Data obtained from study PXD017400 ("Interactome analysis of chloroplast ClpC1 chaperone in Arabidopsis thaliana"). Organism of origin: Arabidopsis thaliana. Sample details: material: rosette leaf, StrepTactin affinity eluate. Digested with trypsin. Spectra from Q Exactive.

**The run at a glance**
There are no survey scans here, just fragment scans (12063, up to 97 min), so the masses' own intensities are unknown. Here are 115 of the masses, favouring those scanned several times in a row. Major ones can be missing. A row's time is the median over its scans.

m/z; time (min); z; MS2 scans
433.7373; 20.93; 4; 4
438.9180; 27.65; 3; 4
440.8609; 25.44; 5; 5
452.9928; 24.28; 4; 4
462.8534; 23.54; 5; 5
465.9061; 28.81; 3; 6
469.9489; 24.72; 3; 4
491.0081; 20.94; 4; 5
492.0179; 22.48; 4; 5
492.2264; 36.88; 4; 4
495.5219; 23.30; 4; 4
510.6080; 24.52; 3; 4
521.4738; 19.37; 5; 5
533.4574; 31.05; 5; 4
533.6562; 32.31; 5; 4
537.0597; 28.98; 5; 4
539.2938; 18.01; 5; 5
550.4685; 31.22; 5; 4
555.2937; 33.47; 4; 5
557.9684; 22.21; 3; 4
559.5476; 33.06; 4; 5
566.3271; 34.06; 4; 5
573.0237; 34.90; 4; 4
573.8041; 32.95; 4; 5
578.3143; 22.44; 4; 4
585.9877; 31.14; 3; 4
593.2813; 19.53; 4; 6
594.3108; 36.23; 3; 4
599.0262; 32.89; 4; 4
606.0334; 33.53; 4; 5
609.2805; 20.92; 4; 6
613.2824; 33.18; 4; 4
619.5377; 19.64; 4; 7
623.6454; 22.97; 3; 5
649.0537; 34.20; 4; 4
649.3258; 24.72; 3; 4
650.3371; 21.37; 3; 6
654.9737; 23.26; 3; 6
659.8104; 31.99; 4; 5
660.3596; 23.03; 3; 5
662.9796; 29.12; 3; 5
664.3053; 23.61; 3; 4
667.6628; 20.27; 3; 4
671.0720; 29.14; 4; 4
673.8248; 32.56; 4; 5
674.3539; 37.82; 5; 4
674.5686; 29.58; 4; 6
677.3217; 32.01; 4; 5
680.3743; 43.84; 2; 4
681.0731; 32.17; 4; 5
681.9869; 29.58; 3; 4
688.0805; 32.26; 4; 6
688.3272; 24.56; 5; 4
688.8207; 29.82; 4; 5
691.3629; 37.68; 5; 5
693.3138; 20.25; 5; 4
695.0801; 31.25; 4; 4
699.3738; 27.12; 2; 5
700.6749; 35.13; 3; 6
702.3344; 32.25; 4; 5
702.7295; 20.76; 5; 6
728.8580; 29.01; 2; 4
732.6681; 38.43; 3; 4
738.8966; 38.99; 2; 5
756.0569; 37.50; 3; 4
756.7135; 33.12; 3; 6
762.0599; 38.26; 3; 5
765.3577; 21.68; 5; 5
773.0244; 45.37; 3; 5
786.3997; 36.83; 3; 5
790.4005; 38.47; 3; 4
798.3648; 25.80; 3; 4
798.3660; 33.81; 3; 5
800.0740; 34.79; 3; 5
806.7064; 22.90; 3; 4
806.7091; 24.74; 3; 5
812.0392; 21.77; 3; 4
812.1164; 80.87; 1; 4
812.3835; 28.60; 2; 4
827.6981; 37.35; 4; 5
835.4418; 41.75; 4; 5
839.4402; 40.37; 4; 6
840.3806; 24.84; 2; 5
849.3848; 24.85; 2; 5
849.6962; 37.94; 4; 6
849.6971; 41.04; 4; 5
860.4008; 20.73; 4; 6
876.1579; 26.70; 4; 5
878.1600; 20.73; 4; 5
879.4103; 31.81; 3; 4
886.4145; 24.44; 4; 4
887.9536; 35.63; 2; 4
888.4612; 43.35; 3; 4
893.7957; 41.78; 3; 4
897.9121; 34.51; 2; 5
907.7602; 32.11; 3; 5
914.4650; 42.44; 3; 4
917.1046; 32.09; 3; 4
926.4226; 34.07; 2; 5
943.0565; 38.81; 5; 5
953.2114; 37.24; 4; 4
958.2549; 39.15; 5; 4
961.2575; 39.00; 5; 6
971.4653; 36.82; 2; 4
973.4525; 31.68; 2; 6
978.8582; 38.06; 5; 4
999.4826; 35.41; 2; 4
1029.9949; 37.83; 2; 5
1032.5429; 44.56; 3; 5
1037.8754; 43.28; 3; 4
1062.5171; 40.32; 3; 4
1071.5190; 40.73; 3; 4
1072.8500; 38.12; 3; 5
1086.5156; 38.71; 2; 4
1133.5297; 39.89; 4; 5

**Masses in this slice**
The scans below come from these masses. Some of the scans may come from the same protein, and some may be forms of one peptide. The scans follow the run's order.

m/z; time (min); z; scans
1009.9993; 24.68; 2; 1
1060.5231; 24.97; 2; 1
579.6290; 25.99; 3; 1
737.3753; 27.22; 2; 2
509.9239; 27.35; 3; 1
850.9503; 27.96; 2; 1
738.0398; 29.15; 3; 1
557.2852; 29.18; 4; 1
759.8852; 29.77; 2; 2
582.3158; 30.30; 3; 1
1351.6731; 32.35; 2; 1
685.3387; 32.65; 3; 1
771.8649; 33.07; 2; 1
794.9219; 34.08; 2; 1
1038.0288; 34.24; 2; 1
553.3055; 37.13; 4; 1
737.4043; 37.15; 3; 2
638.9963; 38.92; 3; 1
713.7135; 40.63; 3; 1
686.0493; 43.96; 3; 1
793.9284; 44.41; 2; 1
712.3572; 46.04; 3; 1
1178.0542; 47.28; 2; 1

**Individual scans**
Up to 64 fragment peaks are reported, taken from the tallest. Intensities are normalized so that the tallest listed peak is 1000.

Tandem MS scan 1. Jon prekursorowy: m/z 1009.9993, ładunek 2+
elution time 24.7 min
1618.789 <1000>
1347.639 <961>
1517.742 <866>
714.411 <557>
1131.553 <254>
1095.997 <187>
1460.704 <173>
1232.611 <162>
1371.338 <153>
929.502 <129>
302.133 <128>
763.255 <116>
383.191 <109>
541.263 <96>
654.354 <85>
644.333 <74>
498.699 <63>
Assignment: AETVTGIDTSDNTPQQTIK - secure, 99%
Peak labels: 714.411 is y6 | 929.502 is y8 +NT | 1131.553 is y10 +SD | 1232.611 is y11 +T | 1347.639 is y12 +D | 1460.704 is y13 +I | 1517.742 is y14 +G | 1618.789 is y15 +T | 302.133 is b3 +AET | 383.191 is b4-H2O | 541.263 is b6-H2O | 654.354 is b7-H2O

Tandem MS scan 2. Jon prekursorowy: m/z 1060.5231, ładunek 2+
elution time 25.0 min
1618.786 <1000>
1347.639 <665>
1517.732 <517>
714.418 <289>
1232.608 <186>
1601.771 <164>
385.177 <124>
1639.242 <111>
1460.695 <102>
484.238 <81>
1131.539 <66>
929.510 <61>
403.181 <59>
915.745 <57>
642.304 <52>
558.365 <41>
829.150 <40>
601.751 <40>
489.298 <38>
Compared with scan 1, the neutral mass is about 101.05 Da heavier. Shared peaks include scan 1's y6, y8, y11, y12, y13, y14 and y15. Moved by the same mass: scan 1's b3 to 403.181 (b4 here).
Assignment: TAETVTGIDTSDNTPQQTIK - probable, 90%
Peak labels: 489.298 is y4 | 714.418 is y6 +PQ | 929.510 is y8 +NT | 1232.608 is y11 +TSD | 1347.639 is y12 +D | 1460.695 is y13 +I | 1517.732 is y14 +G | 1618.786 is y15 +T | 403.181 is b4 | 1601.771 is y15-NH3 | 385.177 is b4-H2O | 484.238 is b5-H2O | 642.304 is b7-H2O

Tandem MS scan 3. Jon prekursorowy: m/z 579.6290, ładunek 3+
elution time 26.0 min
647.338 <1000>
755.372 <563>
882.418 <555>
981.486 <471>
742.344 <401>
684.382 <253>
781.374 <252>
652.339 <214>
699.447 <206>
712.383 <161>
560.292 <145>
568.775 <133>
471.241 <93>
Assignment: NLTDPSKVTEAYAEAK - probable, 90%
Peak labels: 652.339 is y6 | 781.374 is y7 +E | 882.418 is y8 +T | 981.486 is y9 +V | 647.338 is y12++ +PSK | 755.372 is y14++ +TD

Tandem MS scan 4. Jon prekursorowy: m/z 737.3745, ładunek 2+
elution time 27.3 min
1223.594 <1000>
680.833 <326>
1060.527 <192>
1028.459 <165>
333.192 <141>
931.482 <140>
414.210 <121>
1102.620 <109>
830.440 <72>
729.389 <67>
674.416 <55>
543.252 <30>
Assignment: IHYETTGPEIWK - secure, 99%
Peak labels: 333.192 is y2 +WK | 729.389 is y6 | 830.440 is y7 +T | 931.482 is y8 +T | 1060.527 is y9 +E | 1223.594 is y10 +Y | 680.833 is y11++ +H | 414.210 is b3 +IHY | 543.252 is b4 +E | 1028.459 is b9

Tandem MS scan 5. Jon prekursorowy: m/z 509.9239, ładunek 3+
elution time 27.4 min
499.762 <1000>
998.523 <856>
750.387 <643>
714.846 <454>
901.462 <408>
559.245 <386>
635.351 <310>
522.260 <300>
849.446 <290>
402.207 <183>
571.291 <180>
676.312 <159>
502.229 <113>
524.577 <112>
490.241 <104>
Assignment: VAETEPPKWWER - probable, 90%
Peak labels: 490.241 is y3 +WER | 676.312 is y4 +W | 901.462 is y6 +PK | 998.523 is y7 +P | 499.762 is y7++ | 714.846 is y11++

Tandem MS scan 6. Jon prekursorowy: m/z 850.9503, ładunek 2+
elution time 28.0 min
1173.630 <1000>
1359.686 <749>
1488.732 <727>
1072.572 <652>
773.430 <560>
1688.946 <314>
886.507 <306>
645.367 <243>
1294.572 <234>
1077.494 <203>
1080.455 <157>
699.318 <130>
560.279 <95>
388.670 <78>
Assignment: VLEGETGEIQQTIQR - probable, 90%
Peak labels: 645.367 is y5 | 773.430 is y6 +Q | 886.507 is y7 +I | 1072.572 is y9 +GE | 1173.630 is y10 +T | 1359.686 is y12 +GE | 1488.732 is y13 +E

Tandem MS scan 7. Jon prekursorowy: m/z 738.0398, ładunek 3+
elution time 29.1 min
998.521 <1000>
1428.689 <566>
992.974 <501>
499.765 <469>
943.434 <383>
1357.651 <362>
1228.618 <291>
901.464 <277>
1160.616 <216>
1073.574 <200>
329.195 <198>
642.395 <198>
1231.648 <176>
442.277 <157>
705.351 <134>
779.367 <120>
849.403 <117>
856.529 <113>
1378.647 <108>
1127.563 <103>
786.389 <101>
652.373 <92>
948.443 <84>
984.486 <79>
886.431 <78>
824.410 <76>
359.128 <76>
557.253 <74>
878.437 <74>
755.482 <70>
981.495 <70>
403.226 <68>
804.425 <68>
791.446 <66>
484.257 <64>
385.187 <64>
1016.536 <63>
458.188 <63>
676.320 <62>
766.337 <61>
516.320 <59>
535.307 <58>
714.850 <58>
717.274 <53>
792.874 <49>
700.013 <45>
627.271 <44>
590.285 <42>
Compared with scan 5, the neutral mass is about 684.35 Da heavier. Recurring here: scan 5's y4, y6, y7, y7++ and y11++.
Assignment: VKVDENVAETEPPKWWER - secure, 99%
Peak labels: 676.320 is y4 | 901.464 is y6 +PK | 998.521 is y7 +P | 499.765 is y7++ | 1127.563 is y8 +E | 1228.618 is y9 +T | 1357.651 is y10 +E | 1428.689 is y11 +A | 714.850 is y11++ | 943.434 is y15++ | 992.974 is y16++ +V | 981.495 is y7-NH3 | 458.188 is int(VDEN) | 824.410 is int(PPKWWE)

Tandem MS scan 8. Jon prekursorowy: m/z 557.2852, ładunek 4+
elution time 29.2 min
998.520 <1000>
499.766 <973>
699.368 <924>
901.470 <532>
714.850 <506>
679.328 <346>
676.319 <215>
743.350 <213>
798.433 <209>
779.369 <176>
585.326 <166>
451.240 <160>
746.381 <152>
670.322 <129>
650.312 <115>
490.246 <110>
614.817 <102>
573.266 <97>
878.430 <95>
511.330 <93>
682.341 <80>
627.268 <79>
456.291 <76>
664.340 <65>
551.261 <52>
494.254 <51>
Assignment: VK[+14.0157]VDENVAETEPPKWWER - outside chance, 35%; else VKVD[+14.0157]ENVAETEPPKWWER - outside chance, 30%; else VKVDE[+14.0157]NVAETEPPKWWER - outside chance, 25%
Localization is not certain.
Peak labels (best match): 490.246 is y3 +WER | 676.319 is y4 +W | 901.470 is y6 +PK | 451.240 is y6++ | 679.328 is y10++ | 714.850 is y11++ +A | 585.326 is b5 | 699.368 is b6 +N | 798.433 is b7 +V | 998.520 is b9 +AE | 499.766 is b9++ | 614.817 is b11++ +TE | 670.322 is y10-H2O++ | 682.341 is b6-NH3

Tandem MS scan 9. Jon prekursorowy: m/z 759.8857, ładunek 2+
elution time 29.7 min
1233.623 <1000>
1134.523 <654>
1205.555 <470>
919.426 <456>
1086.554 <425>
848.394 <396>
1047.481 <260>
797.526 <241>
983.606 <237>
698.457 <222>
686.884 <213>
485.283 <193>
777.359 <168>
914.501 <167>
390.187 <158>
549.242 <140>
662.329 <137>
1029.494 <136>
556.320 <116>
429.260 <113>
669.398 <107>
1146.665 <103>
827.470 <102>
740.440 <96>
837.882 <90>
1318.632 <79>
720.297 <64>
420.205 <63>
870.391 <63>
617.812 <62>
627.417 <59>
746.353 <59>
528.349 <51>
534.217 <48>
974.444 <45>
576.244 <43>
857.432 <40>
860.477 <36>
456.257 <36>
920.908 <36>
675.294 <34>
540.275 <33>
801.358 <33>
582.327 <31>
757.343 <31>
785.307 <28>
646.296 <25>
Assignment: SLLASQAADIEAC[+57.0215]R[+14.0157] - favoured, 70%; else SLLASQAADIE[+14.0157]AC[+57.0215]R - outside chance, 20%
Localization is not certain.
Peak labels (best match): 420.205 is y3 +AC[+57.0215]R[+14.0157] | 549.242 is y4 +E | 662.329 is y5 +I | 777.359 is y6 +D | 848.394 is y7 +A | 919.426 is y8 +A | 1047.481 is y9 +Q | 1134.523 is y10 +S | 1205.555 is y11 +A | 1318.632 is y12 +L | 857.432 is b9 | 1029.494 is y9-H2O | 582.327 is b6-H2O

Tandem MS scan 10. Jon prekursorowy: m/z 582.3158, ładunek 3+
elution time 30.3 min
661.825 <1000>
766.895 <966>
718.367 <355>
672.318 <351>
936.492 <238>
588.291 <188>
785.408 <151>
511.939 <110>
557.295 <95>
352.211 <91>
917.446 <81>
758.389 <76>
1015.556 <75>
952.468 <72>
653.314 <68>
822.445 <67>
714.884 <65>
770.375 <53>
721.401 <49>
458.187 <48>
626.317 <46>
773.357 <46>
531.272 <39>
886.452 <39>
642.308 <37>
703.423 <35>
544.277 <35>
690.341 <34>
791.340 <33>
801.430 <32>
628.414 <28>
Assignment: VIPIFNENDAISTRR - probable, 90%
Peak labels: 703.423 is y6 | 352.211 is y6++ | 531.272 is y9++ +END | 588.291 is y10++ +N | 661.825 is y11++ +F | 718.367 is y12++ +I | 766.895 is y13++ +P | 801.430 is y7-NH3 | 653.314 is y11-NH3++ | 758.389 is y13-NH3++

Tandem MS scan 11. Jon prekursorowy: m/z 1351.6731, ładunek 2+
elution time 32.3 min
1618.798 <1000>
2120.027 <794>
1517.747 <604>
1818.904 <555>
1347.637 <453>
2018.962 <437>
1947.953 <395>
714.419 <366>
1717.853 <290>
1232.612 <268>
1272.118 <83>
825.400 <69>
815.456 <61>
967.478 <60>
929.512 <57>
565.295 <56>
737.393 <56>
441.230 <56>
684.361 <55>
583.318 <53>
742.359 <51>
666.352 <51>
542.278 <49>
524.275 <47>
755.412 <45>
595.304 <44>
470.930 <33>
Relative to scan 2, this peptide measures about 582.30 Da heavier. Recurring here: scan 2's y6, y8, y11, y12, y14 and y15.
Assignment: AAPETLTAETVTGIDTSDNTPQQTIK - probable, 90%
Peak labels: 714.419 is y6 | 815.456 is y7 +T | 929.512 is y8 +N | 1232.612 is y11 +TSD | 1347.637 is y12 +D | 1517.747 is y14 +GI | 1618.798 is y15 +T | 1717.853 is y16 +V | 1818.904 is y17 +T | 1947.953 is y18 +E | 2018.962 is y19 +A | 2120.027 is y20 +T | 583.318 is b6 | 684.361 is b7 +T | 1272.118 is y24-NH3++ | 565.295 is b6-H2O | 666.352 is b7-H2O | 737.393 is b8-H2O | 967.478 is b10-H2O

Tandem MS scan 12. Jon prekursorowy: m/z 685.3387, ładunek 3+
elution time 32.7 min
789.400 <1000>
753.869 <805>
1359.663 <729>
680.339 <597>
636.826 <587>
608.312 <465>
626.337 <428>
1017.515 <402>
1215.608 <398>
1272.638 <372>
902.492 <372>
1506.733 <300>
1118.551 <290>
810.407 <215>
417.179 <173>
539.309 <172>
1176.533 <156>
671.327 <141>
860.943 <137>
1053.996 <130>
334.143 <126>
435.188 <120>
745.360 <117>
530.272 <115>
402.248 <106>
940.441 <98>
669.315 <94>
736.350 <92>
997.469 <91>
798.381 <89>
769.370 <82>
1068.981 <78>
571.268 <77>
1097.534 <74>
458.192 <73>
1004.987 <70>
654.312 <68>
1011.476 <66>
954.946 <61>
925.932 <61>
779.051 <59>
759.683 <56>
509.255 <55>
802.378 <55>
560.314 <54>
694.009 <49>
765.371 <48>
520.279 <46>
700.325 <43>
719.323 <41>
Assignment: none found

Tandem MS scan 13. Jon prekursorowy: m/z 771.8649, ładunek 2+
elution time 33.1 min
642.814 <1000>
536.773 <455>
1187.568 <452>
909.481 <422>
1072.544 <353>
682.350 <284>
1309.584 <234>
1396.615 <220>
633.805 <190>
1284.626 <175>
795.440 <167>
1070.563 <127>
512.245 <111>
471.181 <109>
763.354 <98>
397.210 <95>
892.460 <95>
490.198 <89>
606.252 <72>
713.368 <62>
Assignment: [-17.0265]-QFPDYNIREYSK - secure, 99%
Peak labels: 397.210 is y3 +YSK | 682.350 is y5 +RE | 795.440 is y6 +I | 909.481 is y7 +N | 1072.544 is y8 +Y | 536.773 is y8++ | 1187.568 is y9 +D | 1284.626 is y10 +P | 642.814 is y10++ | 471.181 is b4 | 1309.584 is b10 | 1396.615 is b11 +S | 892.460 is y7-NH3 | 633.805 is y10-H2O++ | 763.354 is precursor-NH3++

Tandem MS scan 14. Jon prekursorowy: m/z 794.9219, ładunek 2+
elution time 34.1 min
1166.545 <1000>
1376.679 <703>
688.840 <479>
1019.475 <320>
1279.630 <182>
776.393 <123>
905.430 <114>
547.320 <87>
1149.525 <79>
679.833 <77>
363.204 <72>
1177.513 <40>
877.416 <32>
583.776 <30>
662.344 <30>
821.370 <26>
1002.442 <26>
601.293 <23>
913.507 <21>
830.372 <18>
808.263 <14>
Compared with scan 10, this peptide measures about 156.10 Da lighter. Shifted by that mass, divided by the ion's charge: scan 10's y6 to 547.320 (y5 here), y11++ to 583.776 (y10++ here), y13++ to 688.840 (y12++ here).
Assignment: VIPIFNENDAISTR - secure, 99%
Peak labels: 363.204 is y3 +STR | 547.320 is y5 +AI | 662.344 is y6 +D | 776.393 is y7 +N | 905.430 is y8 +E | 1019.475 is y9 +N | 1166.545 is y10 +F | 583.776 is y10++ | 1279.630 is y11 +I | 1376.679 is y12 +P | 688.840 is y12++ | 1002.442 is y9-NH3 | 1149.525 is y10-NH3 | 679.833 is y12-H2O++

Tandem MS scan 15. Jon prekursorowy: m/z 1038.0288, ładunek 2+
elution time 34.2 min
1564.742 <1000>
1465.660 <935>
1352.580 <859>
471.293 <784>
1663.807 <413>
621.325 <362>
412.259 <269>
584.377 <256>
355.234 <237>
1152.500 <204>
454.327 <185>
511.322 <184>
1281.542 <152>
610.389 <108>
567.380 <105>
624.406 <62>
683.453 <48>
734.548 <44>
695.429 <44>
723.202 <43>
Assignment: unknown

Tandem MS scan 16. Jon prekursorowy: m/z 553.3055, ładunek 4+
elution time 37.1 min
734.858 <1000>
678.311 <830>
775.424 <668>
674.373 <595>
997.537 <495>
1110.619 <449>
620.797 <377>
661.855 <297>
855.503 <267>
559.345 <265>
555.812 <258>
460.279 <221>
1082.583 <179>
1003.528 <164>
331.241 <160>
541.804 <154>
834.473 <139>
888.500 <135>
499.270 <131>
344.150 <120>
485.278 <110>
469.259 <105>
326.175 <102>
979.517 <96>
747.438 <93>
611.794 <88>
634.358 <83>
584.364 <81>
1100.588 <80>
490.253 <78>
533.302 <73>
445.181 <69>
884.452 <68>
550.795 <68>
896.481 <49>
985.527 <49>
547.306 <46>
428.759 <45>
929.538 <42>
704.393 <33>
Assignment: KKFETLSYLPDLTDVELAK - secure, 99%
Peak labels: 460.279 is y4 | 559.345 is y5 +V | 674.373 is y6 +D | 775.424 is y7 +T | 888.500 is y8 +L | 1003.528 is y9 +D | 1100.588 is y10 +P | 550.795 is y10++ | 533.302 is b4 | 634.358 is b5 +T | 747.438 is b6 +L | 834.473 is b7 +S | 997.537 is b8 +Y | 499.270 is b8++ | 1110.619 is b9 +L | 555.812 is b9++ | 661.855 is b11++ +PD | 985.527 is y9-H2O | 1082.583 is y10-H2O | 979.517 is b8-H2O | 547.306 is b9-NH3++

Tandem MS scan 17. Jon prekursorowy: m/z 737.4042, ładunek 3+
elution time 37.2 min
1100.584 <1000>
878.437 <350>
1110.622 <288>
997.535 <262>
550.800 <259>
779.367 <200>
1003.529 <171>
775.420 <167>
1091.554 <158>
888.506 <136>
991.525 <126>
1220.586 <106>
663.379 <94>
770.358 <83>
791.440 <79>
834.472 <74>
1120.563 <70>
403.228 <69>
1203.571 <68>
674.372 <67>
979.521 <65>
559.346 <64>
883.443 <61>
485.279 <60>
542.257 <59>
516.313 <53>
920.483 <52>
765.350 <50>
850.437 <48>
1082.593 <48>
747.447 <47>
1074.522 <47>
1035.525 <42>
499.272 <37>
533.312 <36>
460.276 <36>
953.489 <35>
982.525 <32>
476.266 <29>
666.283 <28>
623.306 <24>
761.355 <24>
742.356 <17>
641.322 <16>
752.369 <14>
The same neutral mass as scan 16, in a different charge state and at about the same time. Recurring here: that scan's y4, y5, y6, y7, y8, y9, y10 and y10++.
Assignment: KKFETLSYLPDLTDVELAK - secure, 99%
Peak labels: 460.276 is y4 | 559.346 is y5 +V | 674.372 is y6 +D | 775.420 is y7 +T | 888.506 is y8 +L | 1003.529 is y9 +D | 1100.584 is y10 +P | 550.800 is y10++ | 533.312 is b4 | 747.447 is b6 +TL | 834.472 is b7 +S | 997.535 is b8 +Y | 499.272 is b8++ | 1110.622 is b9 +L | 979.521 is b8-H2O
Further peaks fit a co-eluting peptide: LGEHNIDVLEGNEQFINAAK (3+), giving 403.228 is y4 | 516.313 is y5 | 663.379 is y6 | 779.367 is b7 | 791.440 is y7 | 878.437 is b8 | 920.483 is y8 | 991.525 is b9 | 1091.554 is y10 | 1120.563 is b10 | 1220.586 is y11

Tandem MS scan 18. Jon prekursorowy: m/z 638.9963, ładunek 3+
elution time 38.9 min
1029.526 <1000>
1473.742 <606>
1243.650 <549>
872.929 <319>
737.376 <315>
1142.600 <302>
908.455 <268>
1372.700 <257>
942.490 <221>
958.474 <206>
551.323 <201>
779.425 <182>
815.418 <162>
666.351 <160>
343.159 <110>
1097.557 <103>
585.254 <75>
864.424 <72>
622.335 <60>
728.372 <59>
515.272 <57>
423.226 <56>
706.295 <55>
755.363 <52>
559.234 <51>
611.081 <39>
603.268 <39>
Assignment: VADGVTETISYLDKFEK - secure, 99%
Peak labels: 423.226 is y3 +FEK | 551.323 is y4 +K | 666.351 is y5 +D | 779.425 is y6 +L | 942.490 is y7 +Y | 1029.526 is y8 +S | 515.272 is y8++ | 1142.600 is y9 +I | 1243.650 is y10 +T | 622.335 is y10++ | 1372.700 is y11 +E | 1473.742 is y12 +T | 737.376 is y12++ | 815.418 is y14++ +GV | 872.929 is y15++ +D | 908.455 is y16++ +A | 343.159 is b4 | 728.372 is y12-H2O++ | 864.424 is y15-NH3++ | 755.363 is b8-H2O

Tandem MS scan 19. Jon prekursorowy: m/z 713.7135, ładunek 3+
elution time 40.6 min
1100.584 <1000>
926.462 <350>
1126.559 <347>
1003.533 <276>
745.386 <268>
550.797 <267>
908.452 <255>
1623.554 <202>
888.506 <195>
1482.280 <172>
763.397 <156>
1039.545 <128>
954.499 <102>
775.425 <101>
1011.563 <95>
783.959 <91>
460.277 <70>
Assignment: [+57.0215]-KFETLSYLPDLTDVELAK - outside chance, 25%; else K[+57.0215]FETLSYLPDLTDVELAK - outside chance, 10%
Localization is not certain.
Peak labels (best match): 460.277 is y4 | 775.425 is y7 +TDV | 888.506 is y8 +L | 1003.533 is y9 +D | 1100.584 is y10 +P | 550.797 is y10++ | 763.397 is b6 | 926.462 is b7 +Y | 1039.545 is b8 +L | 745.386 is b6-H2O | 908.452 is b7-H2O

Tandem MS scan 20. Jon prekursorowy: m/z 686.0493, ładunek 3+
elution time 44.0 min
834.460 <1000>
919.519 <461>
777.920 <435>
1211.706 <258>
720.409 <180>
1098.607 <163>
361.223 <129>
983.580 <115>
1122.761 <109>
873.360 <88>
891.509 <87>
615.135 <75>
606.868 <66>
Assignment: AFGIIDEVIDERPLELVK - probable, 90%
Peak labels: 983.580 is y8 | 1098.607 is y9 +D | 1211.706 is y10 +I | 720.409 is y12++ +EV | 777.920 is y13++ +D | 834.460 is y14++ +I | 919.519 is y16++ +GI

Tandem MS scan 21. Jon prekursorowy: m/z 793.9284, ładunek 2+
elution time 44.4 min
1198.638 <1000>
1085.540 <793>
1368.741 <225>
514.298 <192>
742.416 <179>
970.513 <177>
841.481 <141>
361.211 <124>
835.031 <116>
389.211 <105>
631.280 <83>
Assignment: AFGIIDEVIDERPL - secure, 99%
Peak labels: 514.298 is y4 | 742.416 is y6 +ID | 841.481 is y7 +V | 970.513 is y8 +E | 1085.540 is y9 +D | 1198.638 is y10 +I | 1368.741 is y12 +GI | 389.211 is b4

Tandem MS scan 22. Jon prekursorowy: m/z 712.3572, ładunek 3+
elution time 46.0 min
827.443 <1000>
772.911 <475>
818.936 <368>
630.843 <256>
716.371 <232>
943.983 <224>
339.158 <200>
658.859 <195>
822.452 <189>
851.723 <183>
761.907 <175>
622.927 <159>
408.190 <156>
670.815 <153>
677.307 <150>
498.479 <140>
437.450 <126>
Assignment: M[+15.9949]TDQVLDSIREELEALEK - probable, 90%
Peak labels: 658.859 is y11++ | 716.371 is y12++ +D | 772.911 is y13++ +L | 822.452 is y14++ +V | 943.983 is y16++ +DQ

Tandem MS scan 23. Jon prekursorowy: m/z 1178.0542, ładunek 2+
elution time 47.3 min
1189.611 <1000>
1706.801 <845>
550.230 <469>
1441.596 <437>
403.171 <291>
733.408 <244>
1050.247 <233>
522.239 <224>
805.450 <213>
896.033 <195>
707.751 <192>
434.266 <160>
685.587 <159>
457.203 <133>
Assignment: [-17.0265]-QFSGFVSDDSIGEQAAALDSSLK - uncertain, 60%
Peak labels: 434.266 is y4 | 733.408 is y7 +ALD | 1189.611 is y12 | 1706.801 is y17 | 550.230 is b5 | 522.239 is a5

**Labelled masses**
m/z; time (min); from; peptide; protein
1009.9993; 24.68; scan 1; AETVTGIDTSDNTPQQTIK; At1g68590
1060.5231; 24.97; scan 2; TAETVTGIDTSDNTPQQTIK; At1g68590
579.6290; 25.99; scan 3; NLTDPSKVTEAYAEAK; hypothetical protein (A0A384KR66)
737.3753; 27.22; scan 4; IHYETTGPEIWK; OASA1 (or a close relative)
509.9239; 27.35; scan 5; VAETEPPKWWER; At4g29670
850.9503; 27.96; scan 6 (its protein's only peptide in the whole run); VLEGETGEIQQTIQR; At5g18400 (rests on one peptide)
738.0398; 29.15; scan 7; VKVDENVAETEPPKWWER; At4g29670
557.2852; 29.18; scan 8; VK[+14.0157]VDENVAETEPPKWWER (site uncertain); At4g29670
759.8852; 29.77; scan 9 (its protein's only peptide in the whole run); SLLASQAADIEAC[+57.0215]R[+14.0157] (site uncertain); EIF(ISO)4G1 (rests on one peptide)
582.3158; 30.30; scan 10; VIPIFNENDAISTRR; P5CSA
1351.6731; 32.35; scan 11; AAPETLTAETVTGIDTSDNTPQQTIK; At1g68590
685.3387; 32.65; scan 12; unlabelled; -
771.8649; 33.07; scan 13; [-17.0265]-QFPDYNIREYSK; hypothetical protein (A0A384KR66)
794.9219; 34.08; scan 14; VIPIFNENDAISTR; P5CSA
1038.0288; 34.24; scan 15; unlabelled; -
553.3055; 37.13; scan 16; KKFETLSYLPDLTDVELAK; RBCS-1B
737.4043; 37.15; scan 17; KKFETLSYLPDLTDVELAK; RBCS-1B
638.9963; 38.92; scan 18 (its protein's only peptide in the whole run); VADGVTETISYLDKFEK; Plasma membrane fusion protein (F4K329) (rests on one peptide)
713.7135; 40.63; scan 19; [+57.0215]-KFETLSYLPDLTDVELAK (only a guess); RBCS-1B, if the peptide is right
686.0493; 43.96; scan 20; AFGIIDEVIDERPLELVK; CLPP2
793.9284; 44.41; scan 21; AFGIIDEVIDERPL; CLPP2
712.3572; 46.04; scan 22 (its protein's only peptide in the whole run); M[+15.9949]TDQVLDSIREELEALEK; PDF1B (rests on one peptide)
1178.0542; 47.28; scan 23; [-17.0265]-QFSGFVSDDSIGEQAAALDSSLK (uncertain); hypothetical protein (A0A178W6J0), if the peptide is right

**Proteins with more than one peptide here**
- Scans 1, 2 and 11: 3 peptides of Small ribosomal subunit protein cS23z (At1g68590, Q9SX22). These scans cover residues 50-75 of its 166 residues.
- Scans 3 and 13: 2 peptides of hypothetical protein (At5g61220, A0A384KR66). These scans cover residues 20-31 and 43-58 of its 87 residues.
- Scans 5, 7 and 8: 2 peptides of Thioredoxin-like 2-2, chloroplastic (At4g29670, Q8LCT3). These scans cover residues 83-100 of its 236 residues.
- Scans 10 and 14: 2 peptides of Delta-1-pyrroline-5-carboxylate synthase A (P5CSA, P54887). These scans cover residues 149-163 of its 717 residues.
- Scans 20 and 21: 2 peptides of ATP-dependent Clp protease proteolytic subunit 2, mitochondrial (CLPP2, Q9FN42). These scans cover residues 211-228 of its 241 residues.